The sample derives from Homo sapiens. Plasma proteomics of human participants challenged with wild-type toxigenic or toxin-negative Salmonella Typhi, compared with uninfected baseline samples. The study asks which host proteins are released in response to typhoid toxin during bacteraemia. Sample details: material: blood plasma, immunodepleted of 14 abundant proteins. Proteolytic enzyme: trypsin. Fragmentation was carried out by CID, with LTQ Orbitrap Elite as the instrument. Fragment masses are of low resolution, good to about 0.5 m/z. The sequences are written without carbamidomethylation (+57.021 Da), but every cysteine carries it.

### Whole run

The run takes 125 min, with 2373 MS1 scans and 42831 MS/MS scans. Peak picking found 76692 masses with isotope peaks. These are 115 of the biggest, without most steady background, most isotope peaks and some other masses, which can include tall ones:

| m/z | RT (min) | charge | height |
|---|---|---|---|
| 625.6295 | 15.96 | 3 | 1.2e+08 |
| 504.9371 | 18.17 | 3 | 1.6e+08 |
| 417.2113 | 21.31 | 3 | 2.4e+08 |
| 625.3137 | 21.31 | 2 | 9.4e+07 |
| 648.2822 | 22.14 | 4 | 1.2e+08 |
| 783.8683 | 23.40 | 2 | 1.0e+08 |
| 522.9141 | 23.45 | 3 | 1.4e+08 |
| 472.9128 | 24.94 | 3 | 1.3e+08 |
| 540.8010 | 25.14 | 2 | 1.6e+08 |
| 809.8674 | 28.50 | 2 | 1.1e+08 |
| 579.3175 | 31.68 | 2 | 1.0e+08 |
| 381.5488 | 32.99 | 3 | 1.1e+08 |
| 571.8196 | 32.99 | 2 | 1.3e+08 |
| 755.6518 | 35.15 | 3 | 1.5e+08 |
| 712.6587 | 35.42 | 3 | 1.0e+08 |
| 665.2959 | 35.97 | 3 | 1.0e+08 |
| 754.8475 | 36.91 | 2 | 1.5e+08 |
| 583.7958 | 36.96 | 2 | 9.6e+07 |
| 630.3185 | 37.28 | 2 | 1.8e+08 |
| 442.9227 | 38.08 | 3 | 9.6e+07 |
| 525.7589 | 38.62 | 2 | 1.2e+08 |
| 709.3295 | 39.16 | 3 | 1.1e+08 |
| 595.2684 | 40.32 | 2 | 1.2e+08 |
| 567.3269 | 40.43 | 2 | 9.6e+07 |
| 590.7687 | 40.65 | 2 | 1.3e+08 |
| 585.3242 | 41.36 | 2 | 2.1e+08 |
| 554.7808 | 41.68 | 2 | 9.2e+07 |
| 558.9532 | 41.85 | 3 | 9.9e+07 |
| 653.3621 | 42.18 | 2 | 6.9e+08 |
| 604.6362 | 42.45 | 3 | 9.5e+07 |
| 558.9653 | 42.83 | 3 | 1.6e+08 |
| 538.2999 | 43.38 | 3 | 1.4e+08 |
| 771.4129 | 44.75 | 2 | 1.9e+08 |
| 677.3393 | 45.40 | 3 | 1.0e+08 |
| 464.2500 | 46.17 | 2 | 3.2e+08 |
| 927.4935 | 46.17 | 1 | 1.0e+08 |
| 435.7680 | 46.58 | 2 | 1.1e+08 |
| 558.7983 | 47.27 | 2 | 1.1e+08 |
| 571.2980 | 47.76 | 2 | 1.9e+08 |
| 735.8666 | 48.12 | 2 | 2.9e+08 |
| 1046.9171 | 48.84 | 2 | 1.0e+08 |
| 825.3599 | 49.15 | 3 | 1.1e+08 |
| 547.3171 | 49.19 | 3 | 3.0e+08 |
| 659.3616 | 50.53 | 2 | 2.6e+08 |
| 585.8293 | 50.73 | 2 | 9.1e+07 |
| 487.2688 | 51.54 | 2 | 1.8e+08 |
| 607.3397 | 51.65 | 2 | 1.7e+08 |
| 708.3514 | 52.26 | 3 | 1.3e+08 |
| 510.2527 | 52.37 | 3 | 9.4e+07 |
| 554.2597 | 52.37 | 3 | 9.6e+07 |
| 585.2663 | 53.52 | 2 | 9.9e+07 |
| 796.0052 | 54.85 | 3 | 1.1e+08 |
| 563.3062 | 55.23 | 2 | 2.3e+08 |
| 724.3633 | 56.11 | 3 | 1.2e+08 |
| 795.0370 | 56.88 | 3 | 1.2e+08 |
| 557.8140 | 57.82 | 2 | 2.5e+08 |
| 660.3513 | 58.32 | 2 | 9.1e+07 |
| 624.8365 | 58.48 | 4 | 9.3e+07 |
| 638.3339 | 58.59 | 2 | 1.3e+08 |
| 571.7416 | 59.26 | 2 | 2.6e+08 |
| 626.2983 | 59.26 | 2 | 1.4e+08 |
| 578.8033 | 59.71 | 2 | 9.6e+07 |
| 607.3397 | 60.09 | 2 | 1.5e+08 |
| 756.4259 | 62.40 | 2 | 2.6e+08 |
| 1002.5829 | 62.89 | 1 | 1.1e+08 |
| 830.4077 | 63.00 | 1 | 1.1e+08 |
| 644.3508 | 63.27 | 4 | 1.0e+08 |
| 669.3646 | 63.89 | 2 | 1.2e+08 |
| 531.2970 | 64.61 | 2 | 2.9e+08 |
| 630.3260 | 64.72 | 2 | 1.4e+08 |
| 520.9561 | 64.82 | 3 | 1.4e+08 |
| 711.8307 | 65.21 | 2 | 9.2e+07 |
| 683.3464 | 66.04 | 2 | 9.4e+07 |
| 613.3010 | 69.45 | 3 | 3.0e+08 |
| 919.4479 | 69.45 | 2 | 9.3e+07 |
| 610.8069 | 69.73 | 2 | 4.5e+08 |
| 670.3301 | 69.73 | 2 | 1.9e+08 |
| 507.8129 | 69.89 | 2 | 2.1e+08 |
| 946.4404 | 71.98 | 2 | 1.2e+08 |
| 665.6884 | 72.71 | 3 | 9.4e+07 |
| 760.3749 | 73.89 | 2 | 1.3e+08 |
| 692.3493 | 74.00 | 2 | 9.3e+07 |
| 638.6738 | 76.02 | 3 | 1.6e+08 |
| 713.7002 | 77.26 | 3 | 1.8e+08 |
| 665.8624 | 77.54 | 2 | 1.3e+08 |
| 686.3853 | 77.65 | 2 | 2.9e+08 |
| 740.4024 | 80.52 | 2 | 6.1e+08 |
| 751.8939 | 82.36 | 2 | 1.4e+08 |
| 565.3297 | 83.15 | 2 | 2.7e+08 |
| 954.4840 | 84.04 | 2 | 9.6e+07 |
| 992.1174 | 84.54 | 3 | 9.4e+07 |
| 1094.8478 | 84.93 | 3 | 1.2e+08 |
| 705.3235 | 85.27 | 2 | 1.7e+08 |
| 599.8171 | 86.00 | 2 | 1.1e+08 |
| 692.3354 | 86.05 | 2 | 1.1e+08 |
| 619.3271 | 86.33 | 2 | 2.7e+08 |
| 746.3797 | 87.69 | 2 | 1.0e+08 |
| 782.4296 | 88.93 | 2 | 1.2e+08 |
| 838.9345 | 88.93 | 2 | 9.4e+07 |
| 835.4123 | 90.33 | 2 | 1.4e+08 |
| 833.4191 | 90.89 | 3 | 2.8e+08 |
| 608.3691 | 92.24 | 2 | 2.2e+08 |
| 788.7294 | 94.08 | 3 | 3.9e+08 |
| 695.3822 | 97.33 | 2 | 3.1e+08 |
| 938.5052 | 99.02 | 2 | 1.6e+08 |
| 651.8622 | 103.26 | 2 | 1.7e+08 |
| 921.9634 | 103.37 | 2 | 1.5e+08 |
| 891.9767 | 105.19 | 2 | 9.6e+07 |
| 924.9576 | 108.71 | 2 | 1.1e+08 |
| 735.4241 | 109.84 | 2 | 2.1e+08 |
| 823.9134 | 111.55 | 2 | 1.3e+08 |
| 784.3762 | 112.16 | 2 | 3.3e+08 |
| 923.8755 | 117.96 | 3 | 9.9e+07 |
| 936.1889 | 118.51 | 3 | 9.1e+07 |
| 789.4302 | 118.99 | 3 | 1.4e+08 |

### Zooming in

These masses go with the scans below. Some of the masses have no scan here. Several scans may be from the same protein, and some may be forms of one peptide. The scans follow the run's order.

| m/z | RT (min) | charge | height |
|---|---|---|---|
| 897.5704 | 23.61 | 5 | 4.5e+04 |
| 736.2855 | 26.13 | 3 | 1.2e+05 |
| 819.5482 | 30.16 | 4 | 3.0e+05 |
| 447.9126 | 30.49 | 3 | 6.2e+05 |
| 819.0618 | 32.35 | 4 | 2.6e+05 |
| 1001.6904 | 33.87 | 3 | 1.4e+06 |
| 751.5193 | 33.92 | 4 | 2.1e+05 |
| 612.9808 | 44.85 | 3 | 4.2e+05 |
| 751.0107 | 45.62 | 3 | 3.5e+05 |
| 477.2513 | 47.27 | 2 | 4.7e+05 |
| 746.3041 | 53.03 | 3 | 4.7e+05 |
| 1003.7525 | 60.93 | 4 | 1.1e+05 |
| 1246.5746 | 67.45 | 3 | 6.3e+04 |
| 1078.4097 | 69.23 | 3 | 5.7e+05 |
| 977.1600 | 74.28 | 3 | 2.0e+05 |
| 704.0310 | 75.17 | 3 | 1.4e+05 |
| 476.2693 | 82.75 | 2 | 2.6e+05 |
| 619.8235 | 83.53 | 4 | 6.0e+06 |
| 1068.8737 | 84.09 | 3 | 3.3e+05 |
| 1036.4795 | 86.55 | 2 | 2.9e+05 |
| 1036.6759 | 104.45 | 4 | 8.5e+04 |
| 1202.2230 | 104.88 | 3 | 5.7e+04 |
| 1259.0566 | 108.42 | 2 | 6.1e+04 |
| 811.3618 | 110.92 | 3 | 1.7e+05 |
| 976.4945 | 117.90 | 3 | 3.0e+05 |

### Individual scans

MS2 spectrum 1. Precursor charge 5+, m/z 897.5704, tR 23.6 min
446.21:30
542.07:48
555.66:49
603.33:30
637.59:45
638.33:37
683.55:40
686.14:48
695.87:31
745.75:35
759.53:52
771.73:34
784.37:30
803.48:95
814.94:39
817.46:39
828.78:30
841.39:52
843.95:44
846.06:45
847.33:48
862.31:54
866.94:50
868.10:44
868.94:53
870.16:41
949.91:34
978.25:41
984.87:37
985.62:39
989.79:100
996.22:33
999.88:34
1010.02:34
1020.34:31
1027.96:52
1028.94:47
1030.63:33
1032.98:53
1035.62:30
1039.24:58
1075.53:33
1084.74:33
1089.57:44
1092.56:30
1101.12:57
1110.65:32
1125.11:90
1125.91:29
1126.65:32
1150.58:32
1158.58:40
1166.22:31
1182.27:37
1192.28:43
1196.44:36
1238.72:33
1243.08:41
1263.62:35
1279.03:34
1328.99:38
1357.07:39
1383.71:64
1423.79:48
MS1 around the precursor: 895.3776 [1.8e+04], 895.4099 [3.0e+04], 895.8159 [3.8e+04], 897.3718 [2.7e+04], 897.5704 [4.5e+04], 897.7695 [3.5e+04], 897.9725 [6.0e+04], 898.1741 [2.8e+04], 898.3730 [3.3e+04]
Candidate: RCECGPGGHVTCQEGAACGPHEECRLEDGVQACHATGCGR as its M+1 isotope (40%); alternatively none of these (60%)
From: IgGFc-binding protein (FCGBP, Q9Y6R7), if the peptide is right
Matched peaks: 446.21 (b3); 603.33 (y6-H2O); 814.94 (b14²⁺); 1092.56 (b10-H2O); 1328.99 (y23²⁺)

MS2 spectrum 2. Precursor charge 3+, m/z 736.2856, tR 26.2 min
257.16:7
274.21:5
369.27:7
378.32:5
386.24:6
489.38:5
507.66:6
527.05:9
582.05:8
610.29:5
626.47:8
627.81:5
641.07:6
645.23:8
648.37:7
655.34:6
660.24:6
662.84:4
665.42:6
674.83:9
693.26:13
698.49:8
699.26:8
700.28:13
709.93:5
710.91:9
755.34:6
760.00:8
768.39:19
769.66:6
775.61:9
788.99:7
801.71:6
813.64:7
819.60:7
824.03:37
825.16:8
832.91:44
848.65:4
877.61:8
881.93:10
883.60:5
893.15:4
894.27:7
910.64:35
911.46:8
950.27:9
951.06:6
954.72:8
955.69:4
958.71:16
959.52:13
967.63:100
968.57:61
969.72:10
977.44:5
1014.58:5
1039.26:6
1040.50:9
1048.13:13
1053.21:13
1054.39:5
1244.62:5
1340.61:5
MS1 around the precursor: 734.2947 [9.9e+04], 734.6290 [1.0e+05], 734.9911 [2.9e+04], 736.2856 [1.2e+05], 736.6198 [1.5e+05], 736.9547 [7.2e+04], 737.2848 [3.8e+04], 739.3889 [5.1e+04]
Candidate: LCNGVQDCMDGSDEGPHCR (90%)
From: Prolow-density lipoprotein receptor-related protein 1 (LRP1, Q07954)
Matched peaks: 274.21 (b2); 378.32 (y6²⁺); 507.66 (y9²⁺); 626.47 (y5); 645.23 (y17³⁺); 655.34 (b6-NH3); 660.24 (b12-H2O²⁺); 710.91 (y12²⁺); 755.34 (y6); 768.39 (y13²⁺); 881.93 (y15²⁺); 910.64 (y16²⁺); 967.63 (y17²⁺); 1014.58 (y9)

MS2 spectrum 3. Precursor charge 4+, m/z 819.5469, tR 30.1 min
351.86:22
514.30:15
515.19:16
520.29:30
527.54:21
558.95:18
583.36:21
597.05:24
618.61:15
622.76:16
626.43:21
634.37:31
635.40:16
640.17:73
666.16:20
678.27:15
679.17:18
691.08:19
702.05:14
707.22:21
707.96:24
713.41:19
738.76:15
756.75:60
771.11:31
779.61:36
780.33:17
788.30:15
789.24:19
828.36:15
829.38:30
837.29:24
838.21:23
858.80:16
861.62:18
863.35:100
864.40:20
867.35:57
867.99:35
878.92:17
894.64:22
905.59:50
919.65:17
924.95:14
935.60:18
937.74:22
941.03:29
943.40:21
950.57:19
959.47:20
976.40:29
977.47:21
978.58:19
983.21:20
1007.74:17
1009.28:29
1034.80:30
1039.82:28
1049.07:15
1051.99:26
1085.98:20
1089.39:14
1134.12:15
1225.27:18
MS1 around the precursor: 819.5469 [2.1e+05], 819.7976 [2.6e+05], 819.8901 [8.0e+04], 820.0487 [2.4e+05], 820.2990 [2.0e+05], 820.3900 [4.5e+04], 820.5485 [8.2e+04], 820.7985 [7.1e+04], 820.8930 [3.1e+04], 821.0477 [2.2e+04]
Candidate: CN[Deamidated]GDNDCGDFSDEDDCESEPRPPCRDR (70%); alternatively CNGDN[Deamidated]DCGDFSDEDDCESEPRPPCRDR (10%); alternatively CNGDNDCGDFSDEDDCESEPRPPCRDR as its M+1 isotope (5%)
From: Complement component C9 (C9, P02748)
Matched peaks for the leading candidate: 527.54 (y8²⁺); 640.17 (y15³⁺); 756.75 (y18³⁺); 837.29 (b7); 867.35 (y21³⁺); 905.59 (y22³⁺); 959.47 (y15²⁺); 1009.28 (b9); 1134.12 (y18²⁺)

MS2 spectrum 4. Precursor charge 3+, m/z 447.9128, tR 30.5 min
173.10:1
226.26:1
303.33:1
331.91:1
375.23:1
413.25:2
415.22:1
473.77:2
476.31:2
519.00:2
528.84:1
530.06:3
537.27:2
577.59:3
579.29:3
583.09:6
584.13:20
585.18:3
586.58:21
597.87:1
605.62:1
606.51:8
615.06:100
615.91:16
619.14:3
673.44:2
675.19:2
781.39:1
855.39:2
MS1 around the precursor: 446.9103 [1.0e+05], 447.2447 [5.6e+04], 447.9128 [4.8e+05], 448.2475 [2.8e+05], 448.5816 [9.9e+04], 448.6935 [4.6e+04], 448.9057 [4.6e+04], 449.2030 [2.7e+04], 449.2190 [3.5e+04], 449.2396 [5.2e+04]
Candidate: IGLDLPALN[Deamidated]MQR (70%); alternatively none of these (30%)
From: Myeloperoxidase (MPO, P05164), if the peptide is right
Matched peaks: 530.06 (y9²⁺); 577.59 (y10-H2O²⁺); 584.13 (b11²⁺); 586.58 (y10²⁺); 615.06 (y11²⁺)

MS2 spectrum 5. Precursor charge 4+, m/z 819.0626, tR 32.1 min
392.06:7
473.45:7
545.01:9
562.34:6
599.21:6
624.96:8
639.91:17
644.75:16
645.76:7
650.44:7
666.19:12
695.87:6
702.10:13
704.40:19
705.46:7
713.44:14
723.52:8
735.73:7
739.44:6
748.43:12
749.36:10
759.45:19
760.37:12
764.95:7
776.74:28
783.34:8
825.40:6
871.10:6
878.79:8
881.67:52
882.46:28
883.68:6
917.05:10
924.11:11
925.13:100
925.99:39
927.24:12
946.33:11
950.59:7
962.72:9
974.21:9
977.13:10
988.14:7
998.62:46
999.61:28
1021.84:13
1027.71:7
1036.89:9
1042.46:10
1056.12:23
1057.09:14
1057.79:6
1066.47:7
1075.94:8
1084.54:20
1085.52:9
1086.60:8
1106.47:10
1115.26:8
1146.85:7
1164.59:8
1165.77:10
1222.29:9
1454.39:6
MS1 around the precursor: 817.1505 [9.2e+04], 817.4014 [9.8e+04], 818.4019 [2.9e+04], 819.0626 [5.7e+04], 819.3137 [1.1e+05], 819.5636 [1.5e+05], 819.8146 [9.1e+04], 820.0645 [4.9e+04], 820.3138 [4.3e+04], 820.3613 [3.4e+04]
Candidate: LRCN[Deamidated]GDNDCGDFSDEDDCESEPRPPCR (85%); alternatively LRCNGDN[Deamidated]DCGDFSDEDDCESEPRPPCR (10%)
From: Complement component C9 (C9, P02748)
Matched peaks for the leading candidate: 392.06 (y6²⁺); 639.91 (b11²⁺); 666.19 (y16³⁺); 702.10 (y11²⁺); 704.40 (y17³⁺ or b12-H2O²⁺); 713.44 (b12²⁺); 723.52 (y18³⁺); 759.45 (y12²⁺); 776.74 (y19³⁺); 878.79 (b15²⁺); 881.67 (y14²⁺); 925.13 (y15²⁺); 946.33 (b8); 998.62 (y8 or y16²⁺); 1056.12 (y17²⁺); 1084.54 (y18²⁺); 1106.47 (b9); 1164.59 (y19²⁺); 1222.29 (y20²⁺)

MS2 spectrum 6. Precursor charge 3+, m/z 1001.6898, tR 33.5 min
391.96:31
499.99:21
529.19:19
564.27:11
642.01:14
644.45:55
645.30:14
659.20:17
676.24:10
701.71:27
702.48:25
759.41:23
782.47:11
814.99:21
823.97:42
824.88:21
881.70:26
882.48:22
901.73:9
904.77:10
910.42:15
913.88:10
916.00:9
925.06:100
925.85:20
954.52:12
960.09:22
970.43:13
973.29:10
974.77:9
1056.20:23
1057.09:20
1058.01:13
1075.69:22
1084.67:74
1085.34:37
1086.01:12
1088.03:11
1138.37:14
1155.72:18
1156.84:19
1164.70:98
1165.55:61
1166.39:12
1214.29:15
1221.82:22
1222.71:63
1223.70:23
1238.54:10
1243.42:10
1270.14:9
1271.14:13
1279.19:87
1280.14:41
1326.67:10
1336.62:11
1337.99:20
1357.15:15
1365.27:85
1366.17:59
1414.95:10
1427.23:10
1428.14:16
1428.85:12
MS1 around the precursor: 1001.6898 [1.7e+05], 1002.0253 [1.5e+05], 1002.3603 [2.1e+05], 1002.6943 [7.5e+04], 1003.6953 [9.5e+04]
Compared with scan 5, the neutral mass is about 270.17 Da lighter. Recurring here: scan 5's y6²⁺, y12²⁺, y14²⁺, y15²⁺, y17²⁺, y18²⁺, y19²⁺ and y20²⁺. Shifted by that mass: scan 5's b8 to 676.24 (b6 here).
Candidate: CNGDNDCGDFSDEDDCESEPRPPCR (99%)
From: Complement component C9 (C9, P02748)
Matched peaks: 391.96 (y6²⁺); 499.99 (y8²⁺); 529.19 (y4); 564.27 (y9²⁺); 644.45 (y10²⁺); 659.20 (b6-NH3); 676.24 (b6); 759.41 (y12²⁺); 782.47 (y6); 814.99 (y13-H2O²⁺ or y20³⁺); 823.97 (y13²⁺); 881.70 (y14²⁺); 925.06 (y15²⁺); 1056.20 (y17²⁺); 1084.67 (y18²⁺); 1138.37 (b10-NH3); 1164.70 (y19²⁺); 1221.82 (y20²⁺); 1279.19 (y21²⁺); 1336.62 (y22²⁺); 1365.27 (y23²⁺); 1414.95 (b24²⁺)

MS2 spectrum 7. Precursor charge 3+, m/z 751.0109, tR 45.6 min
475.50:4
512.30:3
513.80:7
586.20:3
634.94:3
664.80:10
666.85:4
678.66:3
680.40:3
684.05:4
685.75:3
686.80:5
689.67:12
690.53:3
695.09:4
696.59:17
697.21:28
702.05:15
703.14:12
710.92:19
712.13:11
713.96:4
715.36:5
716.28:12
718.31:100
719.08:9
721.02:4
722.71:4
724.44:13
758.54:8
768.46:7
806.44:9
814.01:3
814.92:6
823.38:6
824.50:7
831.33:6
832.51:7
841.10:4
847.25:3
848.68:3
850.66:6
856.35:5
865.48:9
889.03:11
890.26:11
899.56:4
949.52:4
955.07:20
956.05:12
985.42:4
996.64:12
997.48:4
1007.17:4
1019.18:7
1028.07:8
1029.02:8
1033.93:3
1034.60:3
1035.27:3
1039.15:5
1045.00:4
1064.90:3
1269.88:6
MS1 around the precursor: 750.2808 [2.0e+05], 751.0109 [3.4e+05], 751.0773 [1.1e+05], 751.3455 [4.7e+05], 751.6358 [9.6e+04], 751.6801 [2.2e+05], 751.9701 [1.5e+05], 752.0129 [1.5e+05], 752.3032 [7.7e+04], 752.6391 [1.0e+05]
Candidate: VPMM[Oxidation]LQDQEHHWYLHDR (55%); alternatively VPM[Oxidation]MLQDQEHHWYLHDR (45%)
From: Kallistatin (SERPINA4, P29622)
Matched peaks for the leading candidate: 710.92 (y10²⁺); 716.28 (b6); 718.31 (y16³⁺); 831.33 (b7); 856.35 (b13²⁺); 889.03 (y13²⁺ or y6); 1028.07 (y15²⁺)

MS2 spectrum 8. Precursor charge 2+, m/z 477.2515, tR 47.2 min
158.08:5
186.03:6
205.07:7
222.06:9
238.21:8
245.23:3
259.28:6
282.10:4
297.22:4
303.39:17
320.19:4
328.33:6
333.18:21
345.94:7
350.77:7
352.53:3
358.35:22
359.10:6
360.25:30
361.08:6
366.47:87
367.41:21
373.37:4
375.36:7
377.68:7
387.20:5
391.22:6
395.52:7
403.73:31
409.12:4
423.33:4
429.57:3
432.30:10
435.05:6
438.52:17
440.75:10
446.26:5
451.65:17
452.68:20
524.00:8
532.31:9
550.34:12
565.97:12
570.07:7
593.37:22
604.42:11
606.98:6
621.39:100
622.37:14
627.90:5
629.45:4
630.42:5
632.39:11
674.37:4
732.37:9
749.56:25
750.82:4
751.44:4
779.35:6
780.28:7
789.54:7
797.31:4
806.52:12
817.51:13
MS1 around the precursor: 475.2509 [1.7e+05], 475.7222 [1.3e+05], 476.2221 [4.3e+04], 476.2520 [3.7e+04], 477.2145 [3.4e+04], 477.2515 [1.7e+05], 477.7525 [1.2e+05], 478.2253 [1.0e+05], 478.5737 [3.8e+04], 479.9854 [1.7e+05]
Candidate: FGQFNGKR (99%)
From: Complement component C9 (C9, P02748)
Matched peaks: 205.07 (b2); 303.39 (y2); 333.18 (b3); 360.25 (y3); 361.08 (y3 iso1); 403.73 (y7²⁺); 604.42 (y5-NH3); 621.39 (y5); 622.37 (y5 iso1); 749.56 (y6); 751.44 (a7); 779.35 (b7); 789.54 (y7-NH3); 806.52 (y7)

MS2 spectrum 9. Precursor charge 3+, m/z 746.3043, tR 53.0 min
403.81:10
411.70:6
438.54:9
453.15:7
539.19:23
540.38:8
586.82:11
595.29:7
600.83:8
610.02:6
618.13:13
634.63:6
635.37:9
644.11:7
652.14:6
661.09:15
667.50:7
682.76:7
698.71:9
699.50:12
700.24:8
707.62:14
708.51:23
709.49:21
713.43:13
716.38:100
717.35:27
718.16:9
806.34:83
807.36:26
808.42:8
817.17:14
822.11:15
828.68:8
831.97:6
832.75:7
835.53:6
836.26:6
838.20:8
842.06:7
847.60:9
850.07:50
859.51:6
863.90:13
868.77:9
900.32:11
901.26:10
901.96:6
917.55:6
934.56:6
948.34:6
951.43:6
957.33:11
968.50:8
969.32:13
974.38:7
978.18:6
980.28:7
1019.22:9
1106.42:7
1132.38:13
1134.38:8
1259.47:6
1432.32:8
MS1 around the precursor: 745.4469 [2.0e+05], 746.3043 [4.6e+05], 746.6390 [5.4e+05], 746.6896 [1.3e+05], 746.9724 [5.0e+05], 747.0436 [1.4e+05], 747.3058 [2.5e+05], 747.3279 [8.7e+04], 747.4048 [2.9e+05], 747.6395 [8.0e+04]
Candidate: YNDEGGGEQDTEAYDM[Oxidation]SALR (90%)
From: Cadherin-22 (CDH22, Q9UJ99)
Matched peaks: 586.82 (y10²⁺); 618.13 (b6-H2O); 635.37 (y11-H2O²⁺); 699.50 (y12-H2O²⁺); 708.51 (y12²⁺ or y6); 822.11 (b8); 980.28 (y18²⁺)

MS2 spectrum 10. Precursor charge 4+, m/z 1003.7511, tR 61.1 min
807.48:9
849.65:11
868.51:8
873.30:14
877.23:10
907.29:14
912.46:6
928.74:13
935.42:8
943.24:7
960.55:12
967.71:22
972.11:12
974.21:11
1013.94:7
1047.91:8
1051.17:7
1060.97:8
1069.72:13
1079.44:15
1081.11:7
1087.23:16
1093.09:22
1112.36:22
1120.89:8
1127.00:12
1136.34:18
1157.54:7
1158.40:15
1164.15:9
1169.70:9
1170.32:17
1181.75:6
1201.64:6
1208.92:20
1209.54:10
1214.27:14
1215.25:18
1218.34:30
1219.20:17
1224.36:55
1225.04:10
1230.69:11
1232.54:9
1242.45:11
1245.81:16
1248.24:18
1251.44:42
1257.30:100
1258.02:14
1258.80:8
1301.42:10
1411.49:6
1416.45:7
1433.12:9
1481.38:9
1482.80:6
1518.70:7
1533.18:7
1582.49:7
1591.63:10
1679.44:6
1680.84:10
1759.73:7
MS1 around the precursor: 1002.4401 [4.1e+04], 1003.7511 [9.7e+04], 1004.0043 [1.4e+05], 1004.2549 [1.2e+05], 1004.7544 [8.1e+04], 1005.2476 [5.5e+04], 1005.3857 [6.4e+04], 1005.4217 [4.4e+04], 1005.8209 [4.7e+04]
Candidate: unknown

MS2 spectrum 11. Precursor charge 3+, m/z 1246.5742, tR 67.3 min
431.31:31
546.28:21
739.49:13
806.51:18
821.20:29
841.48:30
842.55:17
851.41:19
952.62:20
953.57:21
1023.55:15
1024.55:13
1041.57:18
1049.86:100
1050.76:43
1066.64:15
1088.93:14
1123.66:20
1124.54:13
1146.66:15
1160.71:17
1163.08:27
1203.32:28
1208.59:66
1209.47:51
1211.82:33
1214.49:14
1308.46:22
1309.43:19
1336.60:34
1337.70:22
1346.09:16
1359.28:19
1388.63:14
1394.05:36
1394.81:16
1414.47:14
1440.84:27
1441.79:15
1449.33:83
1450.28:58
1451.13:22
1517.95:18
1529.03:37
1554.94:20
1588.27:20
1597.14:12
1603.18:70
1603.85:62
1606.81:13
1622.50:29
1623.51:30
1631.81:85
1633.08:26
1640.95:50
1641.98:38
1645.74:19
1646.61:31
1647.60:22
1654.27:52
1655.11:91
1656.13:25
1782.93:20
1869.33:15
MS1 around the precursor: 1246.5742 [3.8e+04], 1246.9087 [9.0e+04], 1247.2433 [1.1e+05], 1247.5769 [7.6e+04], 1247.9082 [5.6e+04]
Candidate: DHSHGPPLPQGPPPLLPMSCSSCQHATFGTN[Deamidated]GAQR (85%); alternatively none of these (15%)
From: Histidine-rich glycoprotein (HRG, P04196)
Matched peaks: 431.31 (y4); 546.28 (y5); 821.20 (b16²⁺); 841.48 (b8); 842.55 (b8 iso1); 851.41 (y8); 952.62 (y9); 1023.55 (y10); 1049.86 (y19²⁺ or b20-H2O²⁺); 1066.64 (b10); 1123.66 (b11); 1124.54 (b11 iso1); 1160.71 (y11); 1208.59 (y34³⁺); 1308.46 (y24²⁺); 1336.60 (y25²⁺); 1394.05 (b26²⁺); 1449.33 (y27²⁺); 1517.95 (b28²⁺); 1597.14 (b30²⁺); 1603.18 (y30²⁺); 1622.50 (y31-H2O²⁺ or y15); 1640.95 (b16); 1641.98 (b16 iso1); 1654.27 (b31²⁺); 1782.93 (y16)

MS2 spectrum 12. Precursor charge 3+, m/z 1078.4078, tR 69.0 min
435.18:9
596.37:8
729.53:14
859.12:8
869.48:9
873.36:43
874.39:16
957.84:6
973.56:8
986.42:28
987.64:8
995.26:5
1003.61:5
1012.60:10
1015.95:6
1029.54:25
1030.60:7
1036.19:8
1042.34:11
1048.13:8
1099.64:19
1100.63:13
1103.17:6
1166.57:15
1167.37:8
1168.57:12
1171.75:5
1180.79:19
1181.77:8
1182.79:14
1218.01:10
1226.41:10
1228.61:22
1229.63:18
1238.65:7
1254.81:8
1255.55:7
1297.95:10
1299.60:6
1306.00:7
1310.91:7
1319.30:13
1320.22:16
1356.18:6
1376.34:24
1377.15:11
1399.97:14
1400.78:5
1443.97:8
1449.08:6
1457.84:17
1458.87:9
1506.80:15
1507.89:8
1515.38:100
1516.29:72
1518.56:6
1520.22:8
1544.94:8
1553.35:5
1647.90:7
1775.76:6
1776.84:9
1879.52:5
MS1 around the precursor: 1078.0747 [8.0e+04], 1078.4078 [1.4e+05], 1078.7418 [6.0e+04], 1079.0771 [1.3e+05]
Candidate: unassigned

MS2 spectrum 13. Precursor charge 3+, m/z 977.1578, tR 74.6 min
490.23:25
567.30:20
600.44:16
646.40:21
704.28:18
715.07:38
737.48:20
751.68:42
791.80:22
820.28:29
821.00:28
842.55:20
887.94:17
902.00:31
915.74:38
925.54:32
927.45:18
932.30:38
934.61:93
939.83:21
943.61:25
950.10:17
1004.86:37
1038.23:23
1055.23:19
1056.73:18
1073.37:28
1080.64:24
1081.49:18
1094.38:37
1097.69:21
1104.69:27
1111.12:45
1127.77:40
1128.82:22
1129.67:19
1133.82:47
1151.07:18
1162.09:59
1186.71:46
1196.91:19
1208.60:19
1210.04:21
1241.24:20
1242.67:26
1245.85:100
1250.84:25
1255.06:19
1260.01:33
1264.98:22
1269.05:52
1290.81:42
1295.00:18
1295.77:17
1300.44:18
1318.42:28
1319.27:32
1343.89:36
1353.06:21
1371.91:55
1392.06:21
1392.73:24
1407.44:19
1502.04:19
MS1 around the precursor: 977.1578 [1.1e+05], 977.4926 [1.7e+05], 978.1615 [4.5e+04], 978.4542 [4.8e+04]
Candidate: unknown

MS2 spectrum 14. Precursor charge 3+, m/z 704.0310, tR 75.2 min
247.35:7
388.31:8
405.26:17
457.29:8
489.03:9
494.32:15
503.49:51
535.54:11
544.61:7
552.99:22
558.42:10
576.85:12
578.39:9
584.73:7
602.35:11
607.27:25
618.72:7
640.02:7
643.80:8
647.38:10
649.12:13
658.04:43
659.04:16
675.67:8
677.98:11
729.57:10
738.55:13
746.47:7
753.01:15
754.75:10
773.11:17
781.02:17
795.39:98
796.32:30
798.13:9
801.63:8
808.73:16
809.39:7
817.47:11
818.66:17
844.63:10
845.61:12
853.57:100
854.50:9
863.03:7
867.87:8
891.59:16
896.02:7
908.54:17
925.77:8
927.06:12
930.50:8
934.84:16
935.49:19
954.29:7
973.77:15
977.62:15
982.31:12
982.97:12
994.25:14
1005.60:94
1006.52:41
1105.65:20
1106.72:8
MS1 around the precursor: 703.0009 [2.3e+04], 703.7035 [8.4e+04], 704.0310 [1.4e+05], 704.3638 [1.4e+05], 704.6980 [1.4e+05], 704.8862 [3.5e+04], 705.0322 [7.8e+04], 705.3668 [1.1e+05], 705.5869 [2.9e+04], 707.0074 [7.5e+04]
Candidate: KIYPTVN[Deamidated]CQPLGMISLM[Oxidation]K (95%)
From: Kininogen-1 (KNG1, P01042)
Matched peaks: 388.31 (b3-NH3); 405.26 (b3); 494.32 (y4); 503.49 (y9²⁺); 607.27 (y5); 647.38 (y11²⁺); 658.04 (b11²⁺); 677.98 (b12-H2O²⁺); 738.55 (y6); 754.75 (y13²⁺); 795.39 (y7); 796.32 (y7 iso1); 817.47 (b7); 853.57 (y15²⁺); 908.54 (y8); 973.77 (b17-H2O²⁺); 977.62 (b8); 1005.60 (y9); 1006.52 (y9 iso1); 1105.65 (b9); 1106.72 (b9 iso1)

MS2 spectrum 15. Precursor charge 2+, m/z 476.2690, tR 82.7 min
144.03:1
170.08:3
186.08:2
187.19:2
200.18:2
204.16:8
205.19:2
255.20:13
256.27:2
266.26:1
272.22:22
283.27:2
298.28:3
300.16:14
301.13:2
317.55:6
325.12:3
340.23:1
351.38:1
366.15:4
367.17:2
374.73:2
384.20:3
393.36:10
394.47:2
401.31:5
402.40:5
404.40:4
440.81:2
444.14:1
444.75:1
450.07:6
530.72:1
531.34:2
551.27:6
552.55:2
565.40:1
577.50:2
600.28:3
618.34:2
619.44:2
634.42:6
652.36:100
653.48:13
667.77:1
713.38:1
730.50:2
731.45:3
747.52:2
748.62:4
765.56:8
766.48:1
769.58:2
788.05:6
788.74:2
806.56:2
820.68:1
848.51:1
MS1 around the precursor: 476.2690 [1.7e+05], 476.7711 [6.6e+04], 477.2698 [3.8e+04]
Candidate: WLTFSLGK (99%)
From: Mannose-binding protein C (MBL2, P11226)
Matched peaks: 204.16 (y2); 272.22 (a2); 300.16 (b2); 401.31 (b3); 404.40 (y4); 551.27 (y5); 634.42 (y6-H2O); 652.36 (y6); 653.48 (y6 iso1); 730.50 (b6-H2O); 747.52 (y7-H2O); 765.56 (y7); 766.48 (y7 iso1)

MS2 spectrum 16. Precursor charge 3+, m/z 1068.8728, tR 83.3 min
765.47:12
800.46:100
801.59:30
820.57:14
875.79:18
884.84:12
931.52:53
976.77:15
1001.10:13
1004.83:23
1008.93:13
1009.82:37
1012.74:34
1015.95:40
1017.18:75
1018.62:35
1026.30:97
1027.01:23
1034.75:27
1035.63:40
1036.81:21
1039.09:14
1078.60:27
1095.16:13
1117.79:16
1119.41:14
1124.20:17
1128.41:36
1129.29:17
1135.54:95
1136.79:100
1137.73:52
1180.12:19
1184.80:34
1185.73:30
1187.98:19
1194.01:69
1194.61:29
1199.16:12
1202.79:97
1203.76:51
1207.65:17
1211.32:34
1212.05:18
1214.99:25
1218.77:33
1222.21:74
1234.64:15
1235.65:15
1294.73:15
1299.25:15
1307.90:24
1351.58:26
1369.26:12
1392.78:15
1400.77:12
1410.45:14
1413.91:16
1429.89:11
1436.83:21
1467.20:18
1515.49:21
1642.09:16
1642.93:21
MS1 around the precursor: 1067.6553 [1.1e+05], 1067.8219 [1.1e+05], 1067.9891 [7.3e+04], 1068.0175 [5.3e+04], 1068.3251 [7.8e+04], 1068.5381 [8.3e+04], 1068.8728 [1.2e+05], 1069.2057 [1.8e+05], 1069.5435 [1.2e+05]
Candidate: HQGTITVNEEGTQATTVTTVGFMPLSTQVR as its M+1 isotope (65%); alternatively HQGTITVN[Deamidated]EEGTQATTVTTVGFMPLSTQVR (10%); alternatively HQGTITVNEEGTQ[Deamidated]ATTVTTVGFMPLSTQVR (5%); alternatively none of these (20%)
From: Heparin cofactor 2 (SERPIND1, P05546)
Matched peaks for the leading candidate: 800.46 (y7); 801.59 (y7 iso1); 884.84 (b17²⁺); 931.52 (y8); 1078.60 (y9); 1135.54 (y10); 1202.79 (b23²⁺); 1234.64 (y11); 1307.90 (b25²⁺); 1351.58 (b26²⁺); 1392.78 (b27-H2O²⁺); 1436.83 (y13); 1515.49 (b29²⁺)

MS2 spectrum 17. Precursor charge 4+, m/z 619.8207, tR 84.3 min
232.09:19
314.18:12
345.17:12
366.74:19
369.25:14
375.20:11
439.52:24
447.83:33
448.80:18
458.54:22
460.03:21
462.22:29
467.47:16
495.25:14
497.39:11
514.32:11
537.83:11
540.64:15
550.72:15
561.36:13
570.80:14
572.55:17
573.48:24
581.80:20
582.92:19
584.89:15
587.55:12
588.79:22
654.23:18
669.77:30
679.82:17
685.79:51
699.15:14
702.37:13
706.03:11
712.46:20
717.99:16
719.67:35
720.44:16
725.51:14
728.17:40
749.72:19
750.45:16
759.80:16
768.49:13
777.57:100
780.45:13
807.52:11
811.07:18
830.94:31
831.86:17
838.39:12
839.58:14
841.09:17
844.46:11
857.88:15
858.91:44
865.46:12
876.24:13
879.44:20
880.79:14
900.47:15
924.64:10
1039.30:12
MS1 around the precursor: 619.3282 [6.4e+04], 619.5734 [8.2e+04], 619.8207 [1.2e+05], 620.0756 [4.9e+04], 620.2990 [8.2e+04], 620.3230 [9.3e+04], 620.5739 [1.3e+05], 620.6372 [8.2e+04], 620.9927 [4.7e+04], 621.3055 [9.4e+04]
Candidate: LFHTN[Deamidated]FYDTVGTIQLINDHVK (15%); alternatively LFHTNFYDTVGTIQ[Deamidated]LINDHVK (10%); alternatively none of these (75%)
From: Kallistatin (SERPINA4, P29622), if the peptide is right
Matched peaks for the leading candidate: 570.80 (b9²⁺); 719.67 (y13²⁺); 725.51 (y6); 838.39 (y7); 858.91 (y15²⁺)

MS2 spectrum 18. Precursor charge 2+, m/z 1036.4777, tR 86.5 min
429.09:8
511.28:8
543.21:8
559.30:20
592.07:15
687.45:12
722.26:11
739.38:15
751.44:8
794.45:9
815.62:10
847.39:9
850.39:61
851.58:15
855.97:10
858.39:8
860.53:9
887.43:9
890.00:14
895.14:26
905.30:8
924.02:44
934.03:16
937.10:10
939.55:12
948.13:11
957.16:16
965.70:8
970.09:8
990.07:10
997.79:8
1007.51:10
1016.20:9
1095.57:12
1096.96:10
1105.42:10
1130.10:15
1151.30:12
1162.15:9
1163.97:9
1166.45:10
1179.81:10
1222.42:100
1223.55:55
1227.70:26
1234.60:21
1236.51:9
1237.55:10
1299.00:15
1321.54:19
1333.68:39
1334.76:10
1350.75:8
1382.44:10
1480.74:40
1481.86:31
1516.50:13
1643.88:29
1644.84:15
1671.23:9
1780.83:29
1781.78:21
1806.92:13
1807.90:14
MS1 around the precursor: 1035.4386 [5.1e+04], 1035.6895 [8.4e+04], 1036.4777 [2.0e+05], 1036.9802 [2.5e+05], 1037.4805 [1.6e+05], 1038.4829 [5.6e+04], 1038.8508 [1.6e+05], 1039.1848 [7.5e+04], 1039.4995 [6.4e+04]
Candidate: YKPFSQVPTGEVFYYSC (99%)
From: Complement factor H-related protein 1 (CFHR1, Q03591) (or a close relative)
Matched peaks: 429.09 (y3); 592.07 (y4); 722.26 (y5-NH3); 739.38 (y5); 751.44 (b6); 850.39 (b7); 851.58 (b7 iso1); 1105.42 (b10); 1222.42 (y10); 1223.55 (y10 iso1); 1234.60 (b11); 1321.54 (y11); 1333.68 (b12); 1334.76 (b12 iso1); 1480.74 (b13); 1481.86 (b13 iso1); 1643.88 (b14); 1644.84 (b14 iso1); 1780.83 (y15); 1781.78 (y15 iso1); 1806.92 (b15); 1807.90 (b15 iso1)

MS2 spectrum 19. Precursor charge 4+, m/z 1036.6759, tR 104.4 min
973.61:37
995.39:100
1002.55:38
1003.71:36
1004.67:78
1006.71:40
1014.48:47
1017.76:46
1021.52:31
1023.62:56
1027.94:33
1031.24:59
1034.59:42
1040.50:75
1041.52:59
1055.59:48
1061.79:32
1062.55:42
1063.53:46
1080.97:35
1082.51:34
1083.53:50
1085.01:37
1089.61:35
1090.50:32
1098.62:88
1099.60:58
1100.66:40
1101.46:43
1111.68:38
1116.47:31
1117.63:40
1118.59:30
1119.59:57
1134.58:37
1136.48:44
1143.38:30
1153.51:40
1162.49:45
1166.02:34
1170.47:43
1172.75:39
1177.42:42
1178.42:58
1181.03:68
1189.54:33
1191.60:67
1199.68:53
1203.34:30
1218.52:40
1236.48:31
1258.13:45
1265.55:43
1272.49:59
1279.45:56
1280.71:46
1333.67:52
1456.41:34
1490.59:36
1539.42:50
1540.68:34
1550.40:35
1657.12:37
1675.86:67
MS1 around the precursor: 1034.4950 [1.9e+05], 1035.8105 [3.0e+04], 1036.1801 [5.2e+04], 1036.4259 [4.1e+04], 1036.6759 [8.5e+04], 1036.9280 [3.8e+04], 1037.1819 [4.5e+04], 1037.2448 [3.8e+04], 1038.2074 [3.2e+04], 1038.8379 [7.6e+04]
Candidate: no reliable match

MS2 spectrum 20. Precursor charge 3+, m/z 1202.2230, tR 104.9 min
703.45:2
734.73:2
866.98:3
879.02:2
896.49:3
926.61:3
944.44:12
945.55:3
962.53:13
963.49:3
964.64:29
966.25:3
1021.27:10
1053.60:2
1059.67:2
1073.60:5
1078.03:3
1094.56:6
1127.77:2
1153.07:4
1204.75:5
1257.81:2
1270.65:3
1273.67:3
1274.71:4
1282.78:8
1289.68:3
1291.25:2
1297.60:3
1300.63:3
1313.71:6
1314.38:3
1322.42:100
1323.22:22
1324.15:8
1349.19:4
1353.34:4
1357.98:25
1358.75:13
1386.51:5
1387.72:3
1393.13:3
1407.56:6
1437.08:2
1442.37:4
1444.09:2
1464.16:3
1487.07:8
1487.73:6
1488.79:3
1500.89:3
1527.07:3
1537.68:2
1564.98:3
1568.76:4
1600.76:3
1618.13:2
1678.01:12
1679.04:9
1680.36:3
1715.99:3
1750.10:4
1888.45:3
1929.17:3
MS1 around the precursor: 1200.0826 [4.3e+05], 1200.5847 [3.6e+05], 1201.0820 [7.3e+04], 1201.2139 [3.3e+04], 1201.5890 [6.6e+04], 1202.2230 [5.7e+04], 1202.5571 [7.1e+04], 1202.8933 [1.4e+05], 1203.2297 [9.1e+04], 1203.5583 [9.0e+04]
Candidate: CSGTEASVVAPPPVVLLPDVETPSEEDCM[Oxidation]FGNGK (90%)
From: Plasminogen (PLG, P00747)
Matched peaks: 879.02 (b18-H2O²⁺); 944.44 (y8); 962.53 (b10); 963.49 (b10 iso1); 964.64 (y17²⁺); 1021.27 (y18²⁺); 1073.60 (y9); 1257.81 (b25-H2O²⁺); 1273.67 (y23²⁺); 1289.68 (y11); 1322.42 (y24²⁺); 1357.98 (y25²⁺); 1487.73 (y13); 1488.79 (y13 iso1); 1564.98 (b16); 1678.01 (b17); 1679.04 (b17 iso1)

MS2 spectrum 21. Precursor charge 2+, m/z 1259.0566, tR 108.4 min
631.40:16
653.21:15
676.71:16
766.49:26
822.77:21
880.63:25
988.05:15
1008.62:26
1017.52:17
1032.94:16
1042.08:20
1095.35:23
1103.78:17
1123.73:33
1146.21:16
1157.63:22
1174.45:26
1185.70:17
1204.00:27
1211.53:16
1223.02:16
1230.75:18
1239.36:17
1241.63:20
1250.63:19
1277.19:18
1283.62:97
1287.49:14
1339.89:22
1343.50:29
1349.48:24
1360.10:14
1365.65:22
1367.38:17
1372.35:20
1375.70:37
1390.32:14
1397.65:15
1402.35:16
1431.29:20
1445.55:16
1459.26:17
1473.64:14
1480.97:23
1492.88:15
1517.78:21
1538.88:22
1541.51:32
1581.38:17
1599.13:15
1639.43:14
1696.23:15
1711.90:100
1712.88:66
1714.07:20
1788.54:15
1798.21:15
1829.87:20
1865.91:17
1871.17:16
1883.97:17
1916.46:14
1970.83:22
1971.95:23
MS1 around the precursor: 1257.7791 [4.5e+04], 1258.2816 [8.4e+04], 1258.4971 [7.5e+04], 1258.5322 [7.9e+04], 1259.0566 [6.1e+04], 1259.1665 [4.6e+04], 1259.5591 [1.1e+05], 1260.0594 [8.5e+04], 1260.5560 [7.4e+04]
Candidate: DGFDISGNPW[Dioxidation]ICDQNLSDLYR (40%); alternatively none of these (60%)
From: Leucine-rich alpha-2-glycoprotein (LRG1, P02750), if the peptide is right
Matched peaks: 766.49 (y6); 880.63 (y7); 1008.62 (y8); 1042.08 (y17²⁺); 1123.73 (y9); 1283.62 (y10); 1711.90 (y13); 1712.88 (y13 iso1); 1865.91 (y15-NH3)

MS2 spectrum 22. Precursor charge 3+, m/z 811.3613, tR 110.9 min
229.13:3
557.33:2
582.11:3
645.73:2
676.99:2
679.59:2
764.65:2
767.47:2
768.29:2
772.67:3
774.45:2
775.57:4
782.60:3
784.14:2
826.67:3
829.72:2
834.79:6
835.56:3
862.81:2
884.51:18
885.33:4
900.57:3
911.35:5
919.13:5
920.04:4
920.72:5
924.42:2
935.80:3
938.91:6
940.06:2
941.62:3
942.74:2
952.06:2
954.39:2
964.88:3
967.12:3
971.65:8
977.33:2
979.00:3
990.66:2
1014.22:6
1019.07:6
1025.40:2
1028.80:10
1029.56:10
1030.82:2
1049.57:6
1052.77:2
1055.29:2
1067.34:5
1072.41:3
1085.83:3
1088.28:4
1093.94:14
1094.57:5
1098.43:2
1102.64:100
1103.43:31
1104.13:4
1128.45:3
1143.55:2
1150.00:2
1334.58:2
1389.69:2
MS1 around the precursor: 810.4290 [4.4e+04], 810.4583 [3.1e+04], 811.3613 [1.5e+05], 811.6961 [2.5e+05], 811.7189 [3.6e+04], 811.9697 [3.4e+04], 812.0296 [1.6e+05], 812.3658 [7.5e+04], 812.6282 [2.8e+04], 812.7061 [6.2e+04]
Candidate: N[Deamidated]GQWNDVPCSTSHLAVCEFPI (55%); alternatively NGQWN[Deamidated]DVPCSTSHLAVCEFPI (20%); alternatively NGQ[Deamidated]WNDVPCSTSHLAVCEFPI (5%); alternatively none of these (20%)
From: Mannose-binding protein C (MBL2, P11226), if the peptide is right
Matched peaks for the leading candidate: 229.13 (y2); 884.51 (b16²⁺); 1028.80 (b18²⁺); 1072.41 (b9); 1093.94 (b19-NH3²⁺ or b19-H2O²⁺); 1102.64 (b19²⁺)

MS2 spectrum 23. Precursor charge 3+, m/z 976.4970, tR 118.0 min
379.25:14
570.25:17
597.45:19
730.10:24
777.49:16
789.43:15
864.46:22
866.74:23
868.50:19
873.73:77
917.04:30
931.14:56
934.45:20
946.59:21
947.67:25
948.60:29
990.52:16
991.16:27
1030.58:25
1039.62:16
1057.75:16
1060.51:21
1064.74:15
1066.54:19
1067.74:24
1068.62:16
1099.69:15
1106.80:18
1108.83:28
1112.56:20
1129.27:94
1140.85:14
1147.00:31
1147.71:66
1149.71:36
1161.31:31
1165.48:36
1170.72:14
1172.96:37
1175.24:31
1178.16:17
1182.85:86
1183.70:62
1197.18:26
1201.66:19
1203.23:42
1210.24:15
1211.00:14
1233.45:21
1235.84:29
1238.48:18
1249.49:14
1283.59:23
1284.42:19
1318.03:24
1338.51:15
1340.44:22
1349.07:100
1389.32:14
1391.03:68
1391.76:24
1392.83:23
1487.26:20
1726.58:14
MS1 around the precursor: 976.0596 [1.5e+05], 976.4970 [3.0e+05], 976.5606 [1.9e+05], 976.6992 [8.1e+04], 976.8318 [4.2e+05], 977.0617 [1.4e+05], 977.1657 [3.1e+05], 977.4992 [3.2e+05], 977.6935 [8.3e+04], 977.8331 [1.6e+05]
Candidate: GLIKDALENIDPATQM[Oxidation]MILNCIYFK (90%); alternatively GLIKDALENIDPATQMM[Oxidation]ILNCIYFK (5%)
From: Heparin cofactor 2 (SERPIND1, P05546)
Matched peaks for the leading candidate: 570.25 (y4); 789.43 (y12²⁺); 873.73 (y14²⁺); 931.14 (y15²⁺); 1067.74 (b10); 1068.62 (b10 iso1); 1099.69 (b20²⁺); 1165.48 (y19²⁺); 1170.72 (b21-H2O²⁺); 1182.85 (b11); 1183.70 (b11 iso1); 1318.03 (b23²⁺); 1349.07 (y10); 1391.03 (b24²⁺)

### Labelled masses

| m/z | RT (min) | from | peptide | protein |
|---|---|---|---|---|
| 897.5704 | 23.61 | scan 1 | RCECGPGGHVTCQEGAACGPHEECRLEDGVQACHATGCGR as its M+1 isotope (only a guess) | FCGBP, if the peptide is right |
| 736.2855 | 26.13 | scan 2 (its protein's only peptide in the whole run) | LCNGVQDCMDGSDEGPHCR | LRP1 (rests on one peptide) |
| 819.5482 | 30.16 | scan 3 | CN[Deamidated]GDNDCGDFSDEDDCESEPRPPCRDR (modification uncertain) | C9 |
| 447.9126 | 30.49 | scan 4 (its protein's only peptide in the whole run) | IGLDLPALN[Deamidated]MQR (uncertain) | MPO, if the peptide is right (rests on one peptide) |
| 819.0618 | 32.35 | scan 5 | LRCN[Deamidated]GDNDCGDFSDEDDCESEPRPPCR (site uncertain) | C9 |
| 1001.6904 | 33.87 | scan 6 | CNGDNDCGDFSDEDDCESEPRPPCR | C9 |
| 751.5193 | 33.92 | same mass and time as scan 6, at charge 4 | CNGDNDCGDFSDEDDCESEPRPPCR | C9 |
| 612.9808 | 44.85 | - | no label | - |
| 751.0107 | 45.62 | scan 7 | VPMM[Oxidation]LQDQEHHWYLHDR (site uncertain) | SERPINA4 |
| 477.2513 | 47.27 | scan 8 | FGQFNGKR | C9 |
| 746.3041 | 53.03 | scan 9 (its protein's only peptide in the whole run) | YNDEGGGEQDTEAYDM[Oxidation]SALR | CDH22 (rests on one peptide) |
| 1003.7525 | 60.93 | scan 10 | no label | - |
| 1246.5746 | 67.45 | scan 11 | DHSHGPPLPQGPPPLLPMSCSSCQHATFGTN[Deamidated]GAQR | HRG |
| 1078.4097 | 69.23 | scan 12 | no label | - |
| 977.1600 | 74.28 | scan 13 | no label | - |
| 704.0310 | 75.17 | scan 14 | KIYPTVN[Deamidated]CQPLGMISLM[Oxidation]K | KNG1 |
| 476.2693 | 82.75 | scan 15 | WLTFSLGK | MBL2 |
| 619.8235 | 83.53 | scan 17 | LFHTN[Deamidated]FYDTVGTIQLINDHVK (only a guess) | SERPINA4, if the peptide is right |
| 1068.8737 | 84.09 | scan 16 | HQGTITVNEEGTQATTVTTVGFMPLSTQVR as its M+1 isotope (modification uncertain) | SERPIND1 |
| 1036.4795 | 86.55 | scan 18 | YKPFSQVPTGEVFYYSC | CFHR1 (or a close relative) |
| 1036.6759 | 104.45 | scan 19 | no label | - |
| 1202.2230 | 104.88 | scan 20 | CSGTEASVVAPPPVVLLPDVETPSEEDCM[Oxidation]FGNGK | PLG |
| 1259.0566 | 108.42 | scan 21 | DGFDISGNPW[Dioxidation]ICDQNLSDLYR (only a guess) | LRG1, if the peptide is right |
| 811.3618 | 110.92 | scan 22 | N[Deamidated]GQWNDVPCSTSHLAVCEFPI (uncertain) | MBL2, if the peptide is right |
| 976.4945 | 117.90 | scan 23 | GLIKDALENIDPATQM[Oxidation]MILNCIYFK (site uncertain) | SERPIND1 |

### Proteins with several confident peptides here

- Scans 3, 5, 6 and 8: 4 peptides of Complement component C9 (C9, P02748). These scans cover residues 70-77 and 117-145 of its 559 residues.
- Scans 16 and 23: 2 peptides of Heparin cofactor 2 (SERPIND1, P05546). These scans cover residues 272-296 and 439-468 of its 499 residues.